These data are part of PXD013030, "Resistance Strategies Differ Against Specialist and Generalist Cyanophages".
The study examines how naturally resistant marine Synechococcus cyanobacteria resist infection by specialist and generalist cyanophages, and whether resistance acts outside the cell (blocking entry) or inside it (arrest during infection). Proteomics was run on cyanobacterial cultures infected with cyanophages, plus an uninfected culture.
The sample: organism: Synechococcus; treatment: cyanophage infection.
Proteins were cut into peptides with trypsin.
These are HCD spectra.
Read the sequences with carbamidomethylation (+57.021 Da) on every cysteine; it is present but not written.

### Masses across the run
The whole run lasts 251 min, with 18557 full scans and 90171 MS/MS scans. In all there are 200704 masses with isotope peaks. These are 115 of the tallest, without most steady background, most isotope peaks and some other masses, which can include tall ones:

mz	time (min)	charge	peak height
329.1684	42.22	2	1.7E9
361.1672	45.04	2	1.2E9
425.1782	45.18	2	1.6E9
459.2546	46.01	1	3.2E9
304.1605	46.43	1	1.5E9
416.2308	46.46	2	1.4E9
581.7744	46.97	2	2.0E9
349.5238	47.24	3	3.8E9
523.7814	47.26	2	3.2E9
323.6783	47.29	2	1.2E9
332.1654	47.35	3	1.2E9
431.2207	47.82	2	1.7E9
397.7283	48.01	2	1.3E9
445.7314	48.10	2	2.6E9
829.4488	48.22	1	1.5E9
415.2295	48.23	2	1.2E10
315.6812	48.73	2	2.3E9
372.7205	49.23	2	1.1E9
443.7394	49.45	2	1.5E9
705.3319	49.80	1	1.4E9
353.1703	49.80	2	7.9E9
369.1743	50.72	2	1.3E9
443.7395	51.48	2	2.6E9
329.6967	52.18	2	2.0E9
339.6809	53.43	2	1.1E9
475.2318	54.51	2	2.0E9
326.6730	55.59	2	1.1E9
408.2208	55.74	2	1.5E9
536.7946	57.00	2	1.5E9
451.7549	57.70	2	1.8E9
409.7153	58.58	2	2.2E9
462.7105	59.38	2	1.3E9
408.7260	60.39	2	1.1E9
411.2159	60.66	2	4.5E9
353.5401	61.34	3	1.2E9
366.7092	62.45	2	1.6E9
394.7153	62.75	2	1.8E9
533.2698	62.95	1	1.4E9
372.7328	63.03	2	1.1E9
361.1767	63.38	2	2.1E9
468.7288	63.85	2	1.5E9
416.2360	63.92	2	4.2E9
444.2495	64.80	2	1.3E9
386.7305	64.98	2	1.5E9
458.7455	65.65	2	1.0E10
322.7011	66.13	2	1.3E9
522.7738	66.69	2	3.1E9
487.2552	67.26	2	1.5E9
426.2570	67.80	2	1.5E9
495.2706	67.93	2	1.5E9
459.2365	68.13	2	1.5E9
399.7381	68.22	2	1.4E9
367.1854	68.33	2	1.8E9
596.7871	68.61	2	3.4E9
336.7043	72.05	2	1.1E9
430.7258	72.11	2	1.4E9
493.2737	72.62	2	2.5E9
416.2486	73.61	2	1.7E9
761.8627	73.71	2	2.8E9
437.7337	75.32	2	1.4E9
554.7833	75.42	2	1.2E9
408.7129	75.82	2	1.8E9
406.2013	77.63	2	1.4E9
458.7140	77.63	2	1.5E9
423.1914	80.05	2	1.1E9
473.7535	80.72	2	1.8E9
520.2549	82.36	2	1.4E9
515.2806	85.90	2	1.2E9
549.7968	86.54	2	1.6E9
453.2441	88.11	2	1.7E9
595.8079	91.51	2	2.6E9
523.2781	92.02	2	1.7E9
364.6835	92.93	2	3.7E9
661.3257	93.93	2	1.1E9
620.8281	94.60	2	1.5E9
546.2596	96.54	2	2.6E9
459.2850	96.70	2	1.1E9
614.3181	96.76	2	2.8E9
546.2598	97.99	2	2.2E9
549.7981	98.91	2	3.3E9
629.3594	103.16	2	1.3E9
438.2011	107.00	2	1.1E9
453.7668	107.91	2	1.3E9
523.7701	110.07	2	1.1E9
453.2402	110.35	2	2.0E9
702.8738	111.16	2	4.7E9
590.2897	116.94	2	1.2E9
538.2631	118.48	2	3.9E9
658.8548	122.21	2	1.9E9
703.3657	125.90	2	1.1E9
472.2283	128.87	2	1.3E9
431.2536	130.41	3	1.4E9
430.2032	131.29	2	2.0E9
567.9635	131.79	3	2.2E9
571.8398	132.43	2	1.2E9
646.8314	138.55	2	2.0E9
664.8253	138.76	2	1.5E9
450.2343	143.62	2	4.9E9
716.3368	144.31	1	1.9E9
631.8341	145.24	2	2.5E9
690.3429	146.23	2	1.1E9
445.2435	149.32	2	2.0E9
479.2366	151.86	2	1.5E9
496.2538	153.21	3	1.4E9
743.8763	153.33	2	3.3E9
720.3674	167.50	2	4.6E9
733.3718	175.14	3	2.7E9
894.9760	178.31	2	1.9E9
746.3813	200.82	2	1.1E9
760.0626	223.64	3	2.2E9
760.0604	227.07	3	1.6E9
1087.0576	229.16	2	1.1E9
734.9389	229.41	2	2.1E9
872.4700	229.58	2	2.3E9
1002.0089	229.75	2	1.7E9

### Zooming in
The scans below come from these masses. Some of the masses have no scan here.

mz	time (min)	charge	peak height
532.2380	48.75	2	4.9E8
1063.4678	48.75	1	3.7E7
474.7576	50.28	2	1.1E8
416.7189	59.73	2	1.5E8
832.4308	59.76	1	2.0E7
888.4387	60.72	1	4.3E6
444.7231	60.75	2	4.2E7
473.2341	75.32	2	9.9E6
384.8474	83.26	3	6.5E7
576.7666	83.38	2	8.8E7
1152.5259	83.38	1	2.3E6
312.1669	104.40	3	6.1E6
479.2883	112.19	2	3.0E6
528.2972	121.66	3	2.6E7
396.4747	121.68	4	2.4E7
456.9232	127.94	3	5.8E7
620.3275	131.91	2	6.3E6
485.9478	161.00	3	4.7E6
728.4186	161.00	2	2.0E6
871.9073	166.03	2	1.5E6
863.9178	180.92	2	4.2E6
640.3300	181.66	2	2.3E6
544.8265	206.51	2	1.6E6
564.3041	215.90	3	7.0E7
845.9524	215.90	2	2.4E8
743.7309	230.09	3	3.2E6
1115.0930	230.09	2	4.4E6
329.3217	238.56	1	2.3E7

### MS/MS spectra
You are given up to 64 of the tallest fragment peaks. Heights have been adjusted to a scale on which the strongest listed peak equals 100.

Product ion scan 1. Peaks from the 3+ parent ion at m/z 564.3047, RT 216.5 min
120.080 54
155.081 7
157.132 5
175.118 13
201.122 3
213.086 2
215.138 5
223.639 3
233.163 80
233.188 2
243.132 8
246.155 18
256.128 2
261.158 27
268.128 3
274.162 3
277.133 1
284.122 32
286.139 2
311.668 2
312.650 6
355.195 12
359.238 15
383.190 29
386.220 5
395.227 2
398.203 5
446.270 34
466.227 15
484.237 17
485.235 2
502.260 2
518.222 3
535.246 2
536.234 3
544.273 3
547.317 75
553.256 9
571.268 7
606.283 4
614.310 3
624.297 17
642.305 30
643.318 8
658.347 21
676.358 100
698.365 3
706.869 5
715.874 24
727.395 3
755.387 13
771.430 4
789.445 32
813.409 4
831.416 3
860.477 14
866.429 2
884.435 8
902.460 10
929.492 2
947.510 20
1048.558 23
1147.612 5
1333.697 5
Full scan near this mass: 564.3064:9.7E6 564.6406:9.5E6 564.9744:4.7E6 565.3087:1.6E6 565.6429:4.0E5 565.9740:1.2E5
Peak annotations: no assignments
Candidates: unidentified

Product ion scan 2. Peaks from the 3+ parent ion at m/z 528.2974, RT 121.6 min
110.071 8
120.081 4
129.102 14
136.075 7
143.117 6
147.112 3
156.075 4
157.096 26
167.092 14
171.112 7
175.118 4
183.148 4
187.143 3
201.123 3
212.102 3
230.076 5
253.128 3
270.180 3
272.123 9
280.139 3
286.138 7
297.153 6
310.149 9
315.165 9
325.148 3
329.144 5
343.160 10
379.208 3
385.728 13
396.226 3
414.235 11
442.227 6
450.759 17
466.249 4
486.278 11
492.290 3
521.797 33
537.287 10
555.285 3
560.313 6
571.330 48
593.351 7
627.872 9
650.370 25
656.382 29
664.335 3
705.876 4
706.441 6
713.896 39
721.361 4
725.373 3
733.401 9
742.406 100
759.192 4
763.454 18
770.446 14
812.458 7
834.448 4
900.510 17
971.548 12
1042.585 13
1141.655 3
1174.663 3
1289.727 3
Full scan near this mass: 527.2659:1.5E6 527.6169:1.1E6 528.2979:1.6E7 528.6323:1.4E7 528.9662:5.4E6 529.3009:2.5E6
Peak annotations:
immonium H	110.071
y(1)	175.118
b(3)	230.076
a(4)	315.165
b(4)-H2O	325.148
b(4)	343.160
a(5)	414.235
b(5)	442.227
y(10)(2+)	571.330
b(8)	721.361
b(9)	834.448
y(10)	1141.655
b(12)	1174.663
Candidates:
1. GDGLVAAHIIARPHR | 90%

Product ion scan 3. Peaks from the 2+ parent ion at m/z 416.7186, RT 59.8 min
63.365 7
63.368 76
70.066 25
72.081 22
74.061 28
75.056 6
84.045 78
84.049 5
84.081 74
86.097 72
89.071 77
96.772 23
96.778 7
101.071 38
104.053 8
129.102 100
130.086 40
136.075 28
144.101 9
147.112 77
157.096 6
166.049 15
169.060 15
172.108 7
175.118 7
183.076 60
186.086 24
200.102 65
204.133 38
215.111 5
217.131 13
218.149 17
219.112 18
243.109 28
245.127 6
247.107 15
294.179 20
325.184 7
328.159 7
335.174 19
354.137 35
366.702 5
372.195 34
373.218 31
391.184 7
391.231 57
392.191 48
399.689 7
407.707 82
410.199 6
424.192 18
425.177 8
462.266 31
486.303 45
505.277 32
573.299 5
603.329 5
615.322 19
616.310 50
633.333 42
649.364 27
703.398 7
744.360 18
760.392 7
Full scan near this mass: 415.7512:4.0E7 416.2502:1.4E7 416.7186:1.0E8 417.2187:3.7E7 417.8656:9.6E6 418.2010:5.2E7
Peak annotations:
immonium Q-NH3	84.045
immonium K-NH3	84.081
immonium L/I	86.097
immonium Q	101.071
immonium M	104.053
y(1)-H2O	129.102
y(1)-NH3	130.086
y(1)	147.112
a(2)	172.108
b(2)-NH3	183.076
b(2)	200.102
y(2)	204.133
b(3)	328.159
y(3)	335.174
y(4)	392.191
prec-H2O(2+)	407.707
y(5)	505.277
y(6)-NH3	616.310
y(6)	633.333
y(7)-NH3	744.360
Candidates:
1. AQQLGMGK | 99%

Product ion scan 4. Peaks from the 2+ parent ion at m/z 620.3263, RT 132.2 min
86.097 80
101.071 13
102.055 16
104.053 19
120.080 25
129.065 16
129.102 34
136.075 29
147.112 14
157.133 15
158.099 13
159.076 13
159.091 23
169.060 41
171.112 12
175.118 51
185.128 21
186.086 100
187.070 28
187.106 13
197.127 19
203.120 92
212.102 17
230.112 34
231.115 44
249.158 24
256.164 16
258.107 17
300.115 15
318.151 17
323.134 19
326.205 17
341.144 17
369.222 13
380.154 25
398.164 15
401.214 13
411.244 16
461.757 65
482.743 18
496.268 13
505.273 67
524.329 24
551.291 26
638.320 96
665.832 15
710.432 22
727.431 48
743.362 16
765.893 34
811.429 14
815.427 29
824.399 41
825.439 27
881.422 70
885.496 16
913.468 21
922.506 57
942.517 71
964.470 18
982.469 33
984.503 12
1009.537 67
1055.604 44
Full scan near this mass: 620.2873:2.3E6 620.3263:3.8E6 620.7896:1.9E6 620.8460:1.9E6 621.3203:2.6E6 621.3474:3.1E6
Peak annotations:
immonium L/I	86.097
immonium M	104.053
y(1)	175.118
a(2)	203.120
b(2)	231.115
internal SPD	300.115
b(3)	318.151
y(3)	411.244
y(8)(2+)	461.757
y(9)-H2O(2+)	496.268
y(9)(2+)	505.273
y(4)	524.329
y(6)	710.432
y(8)	922.506
y(9)	1009.537
Candidates:
1. MVSPDSVLHVR | 99%

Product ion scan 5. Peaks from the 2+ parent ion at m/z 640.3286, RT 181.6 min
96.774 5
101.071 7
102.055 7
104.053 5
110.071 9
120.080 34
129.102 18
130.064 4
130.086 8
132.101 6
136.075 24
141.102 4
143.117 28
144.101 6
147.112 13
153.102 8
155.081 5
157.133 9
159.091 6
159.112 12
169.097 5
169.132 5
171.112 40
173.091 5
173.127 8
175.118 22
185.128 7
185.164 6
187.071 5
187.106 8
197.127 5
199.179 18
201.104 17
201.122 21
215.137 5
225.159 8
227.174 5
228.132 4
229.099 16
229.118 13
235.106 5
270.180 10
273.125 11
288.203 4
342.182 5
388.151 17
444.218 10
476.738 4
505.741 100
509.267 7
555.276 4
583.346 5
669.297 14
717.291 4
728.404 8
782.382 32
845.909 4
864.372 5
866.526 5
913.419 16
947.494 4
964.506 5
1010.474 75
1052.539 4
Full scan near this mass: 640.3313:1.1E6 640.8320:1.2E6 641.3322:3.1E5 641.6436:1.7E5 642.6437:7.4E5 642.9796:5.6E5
Peak annotations:
immonium M	104.053
immonium F	120.080
y(1)-H2O	129.102
y(1)-NH3	130.086
a(2)	143.117
y(1)	147.112
b(2)-H2O	153.102
internal VP-CO	169.132
b(2)	171.112
internal VP	197.127
internal PM-CO	201.104
internal PM	229.099
b(3)	270.180
internal PML	342.182
y(9)(2+)	505.741
y(5)	509.267
y(10)(2+)	555.276
y(6)	669.297
y(7)	782.382
y(8)	913.419
y(9)	1010.474
Candidates:
1. GLVPMLCGSAFK | 99%

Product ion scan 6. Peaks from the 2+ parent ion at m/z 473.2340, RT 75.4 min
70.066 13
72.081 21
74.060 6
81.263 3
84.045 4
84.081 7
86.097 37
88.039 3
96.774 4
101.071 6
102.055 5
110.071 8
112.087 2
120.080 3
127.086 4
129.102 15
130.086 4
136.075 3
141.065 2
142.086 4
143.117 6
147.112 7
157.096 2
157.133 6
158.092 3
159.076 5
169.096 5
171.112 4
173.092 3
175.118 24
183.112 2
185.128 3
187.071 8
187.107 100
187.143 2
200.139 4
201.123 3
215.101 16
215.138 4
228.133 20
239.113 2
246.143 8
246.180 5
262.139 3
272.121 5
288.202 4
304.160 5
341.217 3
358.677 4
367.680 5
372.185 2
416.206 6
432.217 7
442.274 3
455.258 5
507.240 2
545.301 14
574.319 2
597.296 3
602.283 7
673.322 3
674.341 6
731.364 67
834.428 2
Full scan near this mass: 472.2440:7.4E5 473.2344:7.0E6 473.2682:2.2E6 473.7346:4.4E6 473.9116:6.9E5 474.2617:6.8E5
Peak annotations:
immonium V	72.081
immonium E-H2O	84.045
immonium L/I	86.097
a(1)	88.039
immonium Q	101.071
immonium E	102.055
immonium R-NH3	112.087
internal VG-CO	129.102
internal VG	157.096
y(1)-NH3	158.092
internal GE-CO	159.076
y(1)	175.118
internal GE	187.071
a(2)	187.107
b(2)	215.101
b(3)	272.121
y(2)	304.160
y(3)	432.217
y(4)	545.301
y(5)	674.341
y(6)	731.364
Candidates:
1. DVGELQER | 99%

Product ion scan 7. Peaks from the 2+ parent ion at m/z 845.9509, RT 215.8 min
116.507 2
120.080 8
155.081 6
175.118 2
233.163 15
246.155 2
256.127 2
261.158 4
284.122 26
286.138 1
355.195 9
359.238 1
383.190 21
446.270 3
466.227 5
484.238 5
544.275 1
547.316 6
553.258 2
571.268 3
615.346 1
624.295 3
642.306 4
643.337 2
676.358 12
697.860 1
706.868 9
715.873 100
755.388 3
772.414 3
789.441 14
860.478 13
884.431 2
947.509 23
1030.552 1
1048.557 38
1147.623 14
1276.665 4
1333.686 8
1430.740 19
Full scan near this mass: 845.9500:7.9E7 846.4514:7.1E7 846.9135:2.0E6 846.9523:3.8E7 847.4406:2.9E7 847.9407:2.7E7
Peak annotations: no assignments
Candidates: no reliable match

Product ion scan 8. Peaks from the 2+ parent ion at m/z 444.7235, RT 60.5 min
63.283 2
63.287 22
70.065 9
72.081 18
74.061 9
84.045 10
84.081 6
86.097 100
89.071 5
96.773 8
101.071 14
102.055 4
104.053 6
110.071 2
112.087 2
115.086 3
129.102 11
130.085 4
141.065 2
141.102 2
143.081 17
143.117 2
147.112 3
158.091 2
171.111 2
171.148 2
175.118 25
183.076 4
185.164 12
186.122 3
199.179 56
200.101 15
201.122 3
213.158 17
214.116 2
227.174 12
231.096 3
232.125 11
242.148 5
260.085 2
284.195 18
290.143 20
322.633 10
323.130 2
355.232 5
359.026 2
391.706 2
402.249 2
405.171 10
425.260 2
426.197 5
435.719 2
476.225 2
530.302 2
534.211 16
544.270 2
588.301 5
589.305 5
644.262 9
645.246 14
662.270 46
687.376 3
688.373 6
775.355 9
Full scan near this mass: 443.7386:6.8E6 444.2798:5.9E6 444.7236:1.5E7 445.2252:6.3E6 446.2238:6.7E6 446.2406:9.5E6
Peak annotations:
immonium E-H2O	84.045
immonium L/I	86.097
immonium Q	101.071
immonium E	102.055
immonium R-NH3	112.087
y(1)-NH3	158.091
y(1)	175.118
a(2)	199.179
b(2)	227.174
internal LQ	242.148
y(2)	290.143
y(5)-H2O(2+)	322.633
b(3)	355.232
y(3)	405.171
prec-H2O(2+)	435.719
y(4)	534.211
y(5)-H2O	644.262
y(5)-NH3	645.246
y(5)	662.270
y(6)	775.355
Candidates:
1. LLQEDDR | 99%

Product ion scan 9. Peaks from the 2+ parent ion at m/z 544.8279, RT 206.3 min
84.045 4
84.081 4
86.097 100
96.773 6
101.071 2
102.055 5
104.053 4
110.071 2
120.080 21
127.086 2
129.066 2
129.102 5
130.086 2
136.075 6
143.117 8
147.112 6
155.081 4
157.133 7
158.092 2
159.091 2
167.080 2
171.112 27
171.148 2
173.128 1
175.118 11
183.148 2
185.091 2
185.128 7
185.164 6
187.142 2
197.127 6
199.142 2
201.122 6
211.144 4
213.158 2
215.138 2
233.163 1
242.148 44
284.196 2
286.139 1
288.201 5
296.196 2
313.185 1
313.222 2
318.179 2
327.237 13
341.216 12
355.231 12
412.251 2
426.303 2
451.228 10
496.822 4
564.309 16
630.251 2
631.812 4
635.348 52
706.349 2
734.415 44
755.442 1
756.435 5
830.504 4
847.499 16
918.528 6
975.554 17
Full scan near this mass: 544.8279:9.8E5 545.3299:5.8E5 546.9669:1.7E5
Peak annotations:
immonium E-H2O	84.045
immonium L/I	86.097
internal GA-CO	101.071
immonium E	102.055
immonium F	120.080
internal GA	129.066
a(2)	143.117
internal AL-CO	157.133
y(1)-NH3	158.092
b(2)	171.112
y(1)	175.118
internal AL	185.128
internal LV-CO	185.164
internal LV	213.158
b(3)	242.148
internal ALV	284.196
y(5)(2+)	318.179
a(4)	327.237
internal GALV	341.216
b(4)	355.231
y(3)	451.228
y(4)	564.309
y(5)	635.348
y(6)	734.415
y(7)	847.499
y(8)	918.528
y(9)	975.554
Candidates:
1. LGALVALFER | 90%

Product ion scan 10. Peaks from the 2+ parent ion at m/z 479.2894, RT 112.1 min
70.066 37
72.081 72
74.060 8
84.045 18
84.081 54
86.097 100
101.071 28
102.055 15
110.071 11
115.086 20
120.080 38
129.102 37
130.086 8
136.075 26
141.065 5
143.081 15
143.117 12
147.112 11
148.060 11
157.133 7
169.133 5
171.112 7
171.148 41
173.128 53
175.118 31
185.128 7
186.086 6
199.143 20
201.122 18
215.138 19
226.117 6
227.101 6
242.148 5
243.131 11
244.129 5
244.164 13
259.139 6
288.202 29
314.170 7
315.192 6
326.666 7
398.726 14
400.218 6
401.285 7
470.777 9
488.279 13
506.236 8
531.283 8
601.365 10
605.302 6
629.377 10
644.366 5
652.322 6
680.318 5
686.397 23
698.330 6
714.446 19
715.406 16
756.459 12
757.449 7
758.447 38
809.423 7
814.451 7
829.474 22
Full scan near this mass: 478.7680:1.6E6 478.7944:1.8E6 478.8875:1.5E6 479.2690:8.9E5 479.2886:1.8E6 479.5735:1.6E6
Peak annotations:
immonium E-H2O	84.045
immonium K-NH3	84.081
immonium L/I	86.097
immonium E	102.055
y(1)	175.118
b(2)-H2O	226.117
b(2)-NH3	227.101
b(2)	244.129
y(2)	288.202
internal IAE	314.170
y(3)-NH3	400.218
prec-NH3(2+)	470.777
y(4)	488.279
y(5)	601.365
y(6)	714.446
y(7)	829.474
Candidates:
1. KDLIAEIR | 99%

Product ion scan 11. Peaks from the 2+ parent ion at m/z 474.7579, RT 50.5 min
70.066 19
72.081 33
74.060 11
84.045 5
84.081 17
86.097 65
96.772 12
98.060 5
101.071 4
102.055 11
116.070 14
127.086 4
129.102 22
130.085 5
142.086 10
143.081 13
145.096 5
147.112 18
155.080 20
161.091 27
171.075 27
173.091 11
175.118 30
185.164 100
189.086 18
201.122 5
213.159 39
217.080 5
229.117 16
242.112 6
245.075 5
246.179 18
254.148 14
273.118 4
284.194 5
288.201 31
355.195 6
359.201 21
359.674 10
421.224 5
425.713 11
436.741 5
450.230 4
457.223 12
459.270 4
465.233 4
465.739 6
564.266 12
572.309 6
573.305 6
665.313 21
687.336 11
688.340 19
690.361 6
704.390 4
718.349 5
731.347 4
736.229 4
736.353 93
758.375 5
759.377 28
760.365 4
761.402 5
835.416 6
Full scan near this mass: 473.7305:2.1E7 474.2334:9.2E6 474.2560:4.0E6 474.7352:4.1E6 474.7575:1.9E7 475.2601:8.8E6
Peak annotations:
immonium V	72.081
immonium T	74.060
immonium L/I	86.097
internal AT-CO	145.096
internal AT-H2O	155.080
internal ST-CO	161.091
internal ST-H2O	171.075
internal AT	173.091
y(1)	175.118
a(2)	185.164
internal ST	189.086
b(2)	213.159
b(3)	284.194
y(7)-H2O(2+)	359.674
y(4)	450.230
y(5)	564.266
y(6)	665.313
y(7)-H2O	718.349
y(7)	736.353
y(8)	835.416
Candidates:
1. IVATNSTSR | 50%
2. LVATNSTSR | 50%

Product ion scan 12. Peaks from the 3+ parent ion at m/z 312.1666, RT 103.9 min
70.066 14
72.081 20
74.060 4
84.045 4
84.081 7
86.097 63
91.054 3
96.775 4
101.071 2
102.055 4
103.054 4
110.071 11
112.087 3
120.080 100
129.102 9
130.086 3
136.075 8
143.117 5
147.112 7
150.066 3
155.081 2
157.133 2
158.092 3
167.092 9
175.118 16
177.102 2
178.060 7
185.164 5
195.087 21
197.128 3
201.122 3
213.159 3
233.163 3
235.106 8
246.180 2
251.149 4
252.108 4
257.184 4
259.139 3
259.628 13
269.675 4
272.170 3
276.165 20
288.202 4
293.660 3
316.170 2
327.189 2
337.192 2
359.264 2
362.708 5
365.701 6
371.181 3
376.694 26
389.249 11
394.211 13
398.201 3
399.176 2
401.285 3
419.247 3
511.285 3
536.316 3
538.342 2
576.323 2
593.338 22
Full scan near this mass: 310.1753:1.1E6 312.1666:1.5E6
Peak annotations:
immonium T	74.060
immonium L/I	86.097
immonium H	110.071
immonium R-NH3	112.087
immonium F	120.080
y(1)-NH3	158.092
internal GH-CO	167.092
y(1)	175.118
a(2)	177.102
internal GH	195.087
internal GHG	252.108
y(2)-NH3	259.139
y(2)	276.165
y(6)(2+)	365.701
a(4)	371.181
y(3)	389.249
y(7)(2+)	394.211
b(4)	399.176
y(4)	536.316
y(5)	593.338
Candidates:
1. FGHGFLTR | 99%

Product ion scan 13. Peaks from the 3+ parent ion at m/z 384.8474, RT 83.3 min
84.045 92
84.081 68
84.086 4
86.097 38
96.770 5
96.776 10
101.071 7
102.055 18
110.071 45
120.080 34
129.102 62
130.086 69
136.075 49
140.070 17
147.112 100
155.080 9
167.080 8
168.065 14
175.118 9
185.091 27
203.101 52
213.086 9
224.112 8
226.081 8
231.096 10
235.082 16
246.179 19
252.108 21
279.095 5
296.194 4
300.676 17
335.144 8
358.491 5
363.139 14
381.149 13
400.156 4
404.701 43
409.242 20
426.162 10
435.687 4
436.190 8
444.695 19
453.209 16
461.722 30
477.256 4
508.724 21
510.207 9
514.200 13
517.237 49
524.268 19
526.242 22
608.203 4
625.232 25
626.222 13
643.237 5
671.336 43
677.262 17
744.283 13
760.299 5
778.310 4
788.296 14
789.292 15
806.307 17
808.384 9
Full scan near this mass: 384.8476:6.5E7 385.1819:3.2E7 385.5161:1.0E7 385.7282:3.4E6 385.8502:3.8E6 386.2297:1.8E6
Peak annotations:
immonium E-H2O	84.045
immonium K-NH3	84.081
immonium E	102.055
immonium H	110.071
immonium F	120.080
y(1)-H2O	129.102
y(1)-NH3	130.086
immonium Y	136.075
y(1)	147.112
a(2)	203.101
b(2)-H2O	213.086
internal NH-CO	224.112
b(2)	231.096
y(2)	246.179
internal NH	252.108
internal DY	279.095
internal ENH-H2O	363.139
internal ENH	381.149
internal HFD	400.156
y(6)(2+)	404.701
y(3)	409.242
internal FDY	426.162
y(7)-NH3(2+)	453.209
y(7)(2+)	461.722
internal NHFD	514.200
y(8)-H2O(2+)	517.237
y(4)	524.268
y(8)(2+)	526.242
y(5)	671.336
b(6)	744.283
Candidates:
1. TENHFDYVK | 99%

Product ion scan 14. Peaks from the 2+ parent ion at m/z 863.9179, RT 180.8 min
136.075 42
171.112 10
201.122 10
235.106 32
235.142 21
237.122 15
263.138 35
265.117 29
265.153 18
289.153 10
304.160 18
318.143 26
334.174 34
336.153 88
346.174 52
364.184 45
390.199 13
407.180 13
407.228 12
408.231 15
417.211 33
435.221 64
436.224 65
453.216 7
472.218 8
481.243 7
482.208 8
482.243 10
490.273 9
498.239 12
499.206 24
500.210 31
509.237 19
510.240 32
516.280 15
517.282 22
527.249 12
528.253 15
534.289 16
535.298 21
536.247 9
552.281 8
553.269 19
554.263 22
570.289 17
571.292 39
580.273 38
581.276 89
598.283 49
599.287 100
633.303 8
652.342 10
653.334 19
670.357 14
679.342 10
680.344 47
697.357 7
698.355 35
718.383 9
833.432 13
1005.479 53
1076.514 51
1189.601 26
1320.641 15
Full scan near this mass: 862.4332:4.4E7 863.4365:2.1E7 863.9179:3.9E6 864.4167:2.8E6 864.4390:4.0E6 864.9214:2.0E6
Peak annotations:
immonium Y	136.075
y(2)	304.160
b(3)-H2O	318.143
b(3)	336.153
b(6)-H2O	633.303
y(7)	833.432
y(9)	1005.479
y(10)	1076.514
y(11)	1189.601
y(12)	1320.641
Candidates:
1. ATYAMLAGDTSILDER | 90%

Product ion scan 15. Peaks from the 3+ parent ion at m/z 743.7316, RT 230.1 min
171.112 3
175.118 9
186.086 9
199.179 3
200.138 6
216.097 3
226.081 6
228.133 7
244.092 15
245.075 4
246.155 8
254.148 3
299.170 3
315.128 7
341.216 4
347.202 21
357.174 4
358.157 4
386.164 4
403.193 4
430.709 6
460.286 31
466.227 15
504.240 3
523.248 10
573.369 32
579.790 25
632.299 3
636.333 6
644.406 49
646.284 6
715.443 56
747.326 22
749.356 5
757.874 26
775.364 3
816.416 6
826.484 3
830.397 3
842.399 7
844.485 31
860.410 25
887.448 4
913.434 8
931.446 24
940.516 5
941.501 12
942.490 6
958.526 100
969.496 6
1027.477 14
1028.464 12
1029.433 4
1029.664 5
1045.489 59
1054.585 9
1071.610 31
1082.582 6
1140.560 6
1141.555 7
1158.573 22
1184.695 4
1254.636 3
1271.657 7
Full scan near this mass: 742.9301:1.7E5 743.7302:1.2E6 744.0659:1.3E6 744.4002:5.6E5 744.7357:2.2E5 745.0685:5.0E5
Peak annotations:
a(2)	171.112
y(1)	175.118
internal AN	186.086
internal NE-CO	216.097
internal NE-H2O	226.081
a(3)	228.133
internal NE	244.092
y(2)	246.155
internal LAN	299.170
internal NEA	315.128
internal NLL	341.216
y(3)	347.202
internal LNE	357.174
internal NEAA	386.164
b(4)	403.193
y(4)	460.286
b(5)	504.240
y(5)	573.369
b(7)	632.299
y(6)	644.406
y(7)	715.443
b(8)	747.326
b(9)-H2O	842.399
y(8)	844.485
b(9)	860.410
b(10)-H2O	913.434
b(10)	931.446
y(9)-H2O	940.516
y(9)-NH3	941.501
y(9)	958.526
b(11)-H2O	1027.477
b(11)-NH3	1028.464
b(11)	1045.489
y(10)-NH3	1054.585
y(10)	1071.610
b(12)-H2O	1140.560
b(12)-NH3	1141.555
b(12)	1158.573
y(11)	1184.695
b(13)-NH3	1254.636
b(13)	1271.657
Candidates:
1. TPGFTGADLANLLNEAAILTAR | 95%

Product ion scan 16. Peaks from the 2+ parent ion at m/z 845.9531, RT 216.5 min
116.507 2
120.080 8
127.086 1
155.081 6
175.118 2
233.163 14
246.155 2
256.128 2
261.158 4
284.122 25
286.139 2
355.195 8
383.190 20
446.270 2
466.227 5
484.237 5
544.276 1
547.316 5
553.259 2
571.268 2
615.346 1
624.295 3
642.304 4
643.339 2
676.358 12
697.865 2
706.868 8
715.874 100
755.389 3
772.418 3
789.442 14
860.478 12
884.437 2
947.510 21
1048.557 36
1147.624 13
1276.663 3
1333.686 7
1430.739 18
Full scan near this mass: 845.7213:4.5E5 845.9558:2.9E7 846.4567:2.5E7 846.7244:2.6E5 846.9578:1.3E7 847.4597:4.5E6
Peak annotations: no assignments
Candidates: unassigned

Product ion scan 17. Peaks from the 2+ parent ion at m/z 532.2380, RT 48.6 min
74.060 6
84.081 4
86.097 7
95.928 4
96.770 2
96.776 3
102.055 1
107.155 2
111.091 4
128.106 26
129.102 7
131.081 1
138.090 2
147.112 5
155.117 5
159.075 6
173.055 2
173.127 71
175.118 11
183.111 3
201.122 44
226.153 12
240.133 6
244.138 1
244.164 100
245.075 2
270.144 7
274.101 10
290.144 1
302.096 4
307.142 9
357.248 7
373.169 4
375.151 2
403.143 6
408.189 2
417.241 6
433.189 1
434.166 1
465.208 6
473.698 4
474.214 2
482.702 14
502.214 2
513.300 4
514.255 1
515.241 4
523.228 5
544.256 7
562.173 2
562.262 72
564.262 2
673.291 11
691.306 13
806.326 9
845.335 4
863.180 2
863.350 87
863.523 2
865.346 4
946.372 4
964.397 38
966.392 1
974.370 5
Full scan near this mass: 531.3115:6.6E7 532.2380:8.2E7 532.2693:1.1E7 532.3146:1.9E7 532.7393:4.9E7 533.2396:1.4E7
Peak annotations:
immonium T	74.060
immonium K-NH3	84.081
immonium E	102.055
y(1)-H2O	129.102
internal TG-CO	131.081
y(1)	147.112
internal TG	159.075
internal GD	173.055
a(2)	173.127
b(2)-H2O	183.111
b(2)	201.122
b(3)-H2O	240.133
internal DE	245.075
internal TGD	274.101
internal GDE	302.096
y(2)	307.142
b(4)	373.169
internal TGDE	403.143
y(3)	408.189
y(4)	465.208
y(9)-H2O(2+)	473.698
a(5)	474.214
y(9)(2+)	482.702
b(5)	502.214
prec-H2O(2+)	523.228
y(5)-H2O	544.256
y(5)	562.262
y(6)-H2O	673.291
y(6)	691.306
y(7)	806.326
y(8)-H2O	845.335
y(8)	863.350
y(9)	964.397
Candidates:
1. VTGDEPGTCK | 99%

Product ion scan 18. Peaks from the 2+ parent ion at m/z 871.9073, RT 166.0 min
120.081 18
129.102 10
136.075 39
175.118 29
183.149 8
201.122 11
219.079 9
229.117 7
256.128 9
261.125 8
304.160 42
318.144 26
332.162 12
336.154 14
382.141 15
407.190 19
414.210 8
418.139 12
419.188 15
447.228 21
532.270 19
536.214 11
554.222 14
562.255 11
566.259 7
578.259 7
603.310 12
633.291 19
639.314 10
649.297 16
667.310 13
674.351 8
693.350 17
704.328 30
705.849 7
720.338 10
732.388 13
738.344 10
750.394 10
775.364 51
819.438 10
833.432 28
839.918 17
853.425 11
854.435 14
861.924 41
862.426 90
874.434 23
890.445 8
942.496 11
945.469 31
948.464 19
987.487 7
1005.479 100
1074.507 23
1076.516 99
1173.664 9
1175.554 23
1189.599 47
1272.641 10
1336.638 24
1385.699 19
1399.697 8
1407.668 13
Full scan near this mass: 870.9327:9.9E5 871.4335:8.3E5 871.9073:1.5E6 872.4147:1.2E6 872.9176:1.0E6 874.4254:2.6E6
Relative to scan 14, the neutral mass is about 15.98 Da heavier. Recurring here: that scan's b(3), y(2), y(7), y(9), y(10) and y(11). Moved by the same mass: that scan's y(12) to 1336.638.
Peak annotations:
immonium Y	136.075
y(1)	175.118
internal SI	201.122
internal AM[+15.9949]	219.079
internal LD	229.117
internal M[+15.9949]L	261.125
y(2)	304.160
b(3)-H2O	318.144
internal AM[+15.9949]L	332.162
b(3)	336.154
internal YAM[+15.9949]	382.141
b(4)	407.190
y(3)	419.188
y(4)	532.270
b(5)-H2O	536.214
b(5)	554.222
b(6)-CH4SO	603.310
a(6)	639.314
b(6)-H2O	649.297
b(6)	667.310
b(7)-CH4SO	674.351
b(7)-H2O	720.338
y(6)	732.388
b(7)	738.344
y(7)	833.432
prec-CH4SO(2+)	839.918
y(8)	948.464
y(9)	1005.479
y(10)	1076.516
y(11)	1189.599
y(12)-CH4SO	1272.641
y(12)	1336.638
y(13)	1407.668
Candidates:
1. ATYAM[+15.9949]LAGDTSILDER | 90%

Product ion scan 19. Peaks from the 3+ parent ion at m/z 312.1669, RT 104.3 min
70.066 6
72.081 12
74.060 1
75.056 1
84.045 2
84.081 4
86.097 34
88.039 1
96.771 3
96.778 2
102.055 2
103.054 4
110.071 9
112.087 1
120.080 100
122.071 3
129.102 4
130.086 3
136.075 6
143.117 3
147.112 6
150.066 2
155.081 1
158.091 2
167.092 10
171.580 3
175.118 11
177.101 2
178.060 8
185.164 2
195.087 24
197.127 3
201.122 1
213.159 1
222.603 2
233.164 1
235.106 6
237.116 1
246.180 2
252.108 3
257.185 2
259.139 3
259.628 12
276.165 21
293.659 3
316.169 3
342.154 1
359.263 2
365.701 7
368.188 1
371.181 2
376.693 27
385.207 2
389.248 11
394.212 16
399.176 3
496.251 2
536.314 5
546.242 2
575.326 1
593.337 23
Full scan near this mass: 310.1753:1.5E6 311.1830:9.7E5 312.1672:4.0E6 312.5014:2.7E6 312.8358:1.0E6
Same precursor as scan 12 and at about the same time. Recurring here: scan 12's b(4), y(1), y(2), y(3), y(4), y(5), y(6)(2+) and y(7)(2+).
Peak annotations:
immonium T	74.060
immonium L/I	86.097
immonium H	110.071
immonium R-NH3	112.087
immonium F	120.080
y(1)-NH3	158.091
internal GH-CO	167.092
b(3)(2+)	171.580
y(1)	175.118
a(2)	177.101
internal GH	195.087
internal GHG	252.108
y(2)-NH3	259.139
y(2)	276.165
b(3)	342.154
y(6)(2+)	365.701
a(4)	371.181
y(7)-H2O(2+)	385.207
y(3)	389.248
y(7)(2+)	394.212
b(4)	399.176
y(4)	536.314
b(5)	546.242
y(5)-H2O	575.326
y(5)	593.337
Candidates:
1. FGHGFLTR | 99%

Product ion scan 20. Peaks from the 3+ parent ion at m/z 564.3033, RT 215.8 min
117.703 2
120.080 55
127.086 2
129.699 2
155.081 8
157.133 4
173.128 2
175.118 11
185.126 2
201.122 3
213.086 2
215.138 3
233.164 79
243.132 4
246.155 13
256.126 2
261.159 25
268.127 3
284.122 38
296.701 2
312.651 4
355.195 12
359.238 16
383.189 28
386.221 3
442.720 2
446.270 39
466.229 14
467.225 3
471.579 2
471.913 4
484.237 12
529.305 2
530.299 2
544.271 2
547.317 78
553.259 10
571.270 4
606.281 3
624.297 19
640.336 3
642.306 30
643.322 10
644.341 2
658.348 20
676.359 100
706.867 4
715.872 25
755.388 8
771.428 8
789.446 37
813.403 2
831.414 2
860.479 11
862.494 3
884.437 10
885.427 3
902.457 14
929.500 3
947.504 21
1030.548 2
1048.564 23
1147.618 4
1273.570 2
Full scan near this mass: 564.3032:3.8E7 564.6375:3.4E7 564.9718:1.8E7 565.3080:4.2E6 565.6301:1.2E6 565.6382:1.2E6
Peak annotations: no assignments
Candidates: no confident match

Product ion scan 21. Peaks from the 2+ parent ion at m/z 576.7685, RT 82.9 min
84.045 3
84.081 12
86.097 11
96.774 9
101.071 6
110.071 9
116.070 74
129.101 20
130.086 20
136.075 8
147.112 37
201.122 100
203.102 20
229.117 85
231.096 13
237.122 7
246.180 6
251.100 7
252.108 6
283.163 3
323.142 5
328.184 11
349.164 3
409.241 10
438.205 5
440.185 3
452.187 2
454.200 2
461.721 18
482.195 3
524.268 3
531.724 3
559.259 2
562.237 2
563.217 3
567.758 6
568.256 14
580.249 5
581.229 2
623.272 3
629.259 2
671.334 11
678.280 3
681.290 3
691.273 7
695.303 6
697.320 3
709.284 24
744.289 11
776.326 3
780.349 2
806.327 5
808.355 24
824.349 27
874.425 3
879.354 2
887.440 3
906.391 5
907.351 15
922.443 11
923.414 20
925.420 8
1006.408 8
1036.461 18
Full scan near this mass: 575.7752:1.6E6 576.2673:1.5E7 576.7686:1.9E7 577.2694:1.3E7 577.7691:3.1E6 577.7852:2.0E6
Same neutral mass as scan 13, in a different charge state and at about the same time. Recurring here: that scan's b(2), b(6), y(1), y(2), y(3), y(4), y(5) and y(7)(2+).
Peak annotations:
immonium E-H2O	84.045
immonium K-NH3	84.081
immonium H	110.071
y(1)-H2O	129.101
y(1)-NH3	130.086
immonium Y	136.075
y(1)	147.112
a(2)	203.102
b(2)	231.096
y(2)	246.180
y(3)	409.241
a(4)	454.200
y(7)(2+)	461.721
b(4)	482.195
y(4)	524.268
internal HFDY	563.217
prec-H2O(2+)	567.758
prec-NH3(2+)	568.256
b(5)	629.259
y(5)	671.334
b(6)	744.289
a(7)	879.354
b(7)	907.351
y(7)	922.443
Candidates:
1. TENHFDYVK | 99%

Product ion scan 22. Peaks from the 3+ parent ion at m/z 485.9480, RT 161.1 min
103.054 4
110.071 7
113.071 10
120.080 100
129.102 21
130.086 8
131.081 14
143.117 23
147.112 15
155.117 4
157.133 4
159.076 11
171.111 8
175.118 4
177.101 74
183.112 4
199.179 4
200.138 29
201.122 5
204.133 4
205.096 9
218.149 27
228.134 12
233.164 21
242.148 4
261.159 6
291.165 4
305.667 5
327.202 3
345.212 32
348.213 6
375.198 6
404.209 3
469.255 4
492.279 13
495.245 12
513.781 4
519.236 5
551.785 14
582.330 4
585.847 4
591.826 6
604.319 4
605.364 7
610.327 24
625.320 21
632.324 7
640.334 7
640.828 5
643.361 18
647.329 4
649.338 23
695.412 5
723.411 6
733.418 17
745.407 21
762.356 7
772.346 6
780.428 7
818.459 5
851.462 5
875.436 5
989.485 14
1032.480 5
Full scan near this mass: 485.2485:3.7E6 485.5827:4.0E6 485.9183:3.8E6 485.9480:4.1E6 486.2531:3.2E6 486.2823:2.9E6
Peak annotations:
immonium F	120.080
y(1)-H2O	129.102
y(1)-NH3	130.086
a(2)	143.117
y(1)	147.112
b(2)	171.111
internal AIG	242.148
b(6)(2+)	305.667
y(3)-H2O	327.202
y(3)	345.212
y(4)	492.279
a(6)	582.330
y(11)(2+)	585.847
y(5)	605.364
b(6)	610.327
y(12)(2+)	643.361
a(7)	695.412
b(7)	723.411
y(7)	733.418
b(8)	780.428
b(9)	851.462
Candidates:
1. GIDRPAIGALFPTK | 99%

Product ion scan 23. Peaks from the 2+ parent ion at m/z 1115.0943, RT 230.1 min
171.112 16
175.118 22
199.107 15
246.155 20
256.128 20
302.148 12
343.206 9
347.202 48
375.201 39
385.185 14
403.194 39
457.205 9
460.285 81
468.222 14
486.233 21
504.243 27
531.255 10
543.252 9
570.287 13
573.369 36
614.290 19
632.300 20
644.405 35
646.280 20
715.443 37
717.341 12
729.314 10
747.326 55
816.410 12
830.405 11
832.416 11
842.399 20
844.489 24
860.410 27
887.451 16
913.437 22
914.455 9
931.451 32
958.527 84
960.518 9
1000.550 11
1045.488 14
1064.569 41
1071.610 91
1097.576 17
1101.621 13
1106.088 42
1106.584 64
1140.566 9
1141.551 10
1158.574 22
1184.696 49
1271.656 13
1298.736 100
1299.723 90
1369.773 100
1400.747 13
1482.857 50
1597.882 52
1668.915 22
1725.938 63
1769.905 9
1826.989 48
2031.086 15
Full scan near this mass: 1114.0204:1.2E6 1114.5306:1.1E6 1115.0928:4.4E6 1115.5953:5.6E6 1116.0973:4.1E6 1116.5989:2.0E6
The same neutral mass as scan 15, at another charge and at about the same time. Recurring here: scan 15's y(4), y(5), y(6), y(7), y(8), y(9), y(10) and y(11).
Peak annotations:
a(2)	171.112
y(1)	175.118
b(2)	199.107
y(2)	246.155
b(3)	256.128
internal PGF	302.148
y(3)	347.202
a(4)	375.201
b(4)-H2O	385.185
b(4)	403.194
y(4)	460.285
b(5)-H2O	486.233
b(5)	504.243
internal PGFTGA	531.255
b(6)-H2O	543.252
y(5)	573.369
b(7)-H2O	614.290
b(7)	632.300
y(6)	644.405
y(7)	715.443
b(8)-H2O	729.314
b(8)	747.326
a(9)	832.416
b(9)-H2O	842.399
y(8)	844.489
b(9)	860.410
b(10)-H2O	913.437
b(10)	931.451
y(9)	958.527
b(11)	1045.488
y(21)(2+)	1064.569
y(10)	1071.610
prec-H2O(2+)	1106.088
prec-NH3(2+)	1106.584
b(12)-H2O	1140.566
b(12)-NH3	1141.551
b(12)	1158.574
y(11)	1184.696
b(13)	1271.656
y(12)	1298.736
y(13)	1369.773
y(14)	1482.857
y(15)	1597.882
y(16)	1668.915
y(17)	1725.938
b(18)	1769.905
y(18)	1826.989
y(20)	2031.086
Candidates:
1. TPGFTGADLANLLNEAAILTAR | 99%

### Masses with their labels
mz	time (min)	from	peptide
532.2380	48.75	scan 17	VTGDEPGTCK
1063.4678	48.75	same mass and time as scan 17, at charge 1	VTGDEPGTCK
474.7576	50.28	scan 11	IVATNSTSR (I or L uncertain)
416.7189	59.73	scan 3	AQQLGMGK
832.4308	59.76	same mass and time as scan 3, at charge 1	AQQLGMGK
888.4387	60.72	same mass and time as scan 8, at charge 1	LLQEDDR
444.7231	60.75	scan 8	LLQEDDR
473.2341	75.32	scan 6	DVGELQER
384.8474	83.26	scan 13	TENHFDYVK
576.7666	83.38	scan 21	TENHFDYVK
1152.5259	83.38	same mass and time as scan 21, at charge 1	TENHFDYVK
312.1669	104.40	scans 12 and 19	FGHGFLTR
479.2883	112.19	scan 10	KDLIAEIR
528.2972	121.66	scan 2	GDGLVAAHIIARPHR
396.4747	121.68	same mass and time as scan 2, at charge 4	GDGLVAAHIIARPHR
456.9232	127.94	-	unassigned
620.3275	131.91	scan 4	MVSPDSVLHVR
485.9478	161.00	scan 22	GIDRPAIGALFPTK
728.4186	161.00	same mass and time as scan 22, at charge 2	GIDRPAIGALFPTK
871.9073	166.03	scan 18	ATYAM[+15.9949]LAGDTSILDER
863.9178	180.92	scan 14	ATYAMLAGDTSILDER
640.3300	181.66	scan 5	GLVPMLCGSAFK
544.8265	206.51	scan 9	LGALVALFER
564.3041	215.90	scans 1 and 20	unassigned
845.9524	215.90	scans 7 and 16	unassigned
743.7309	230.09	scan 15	TPGFTGADLANLLNEAAILTAR
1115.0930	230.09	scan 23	TPGFTGADLANLLNEAAILTAR
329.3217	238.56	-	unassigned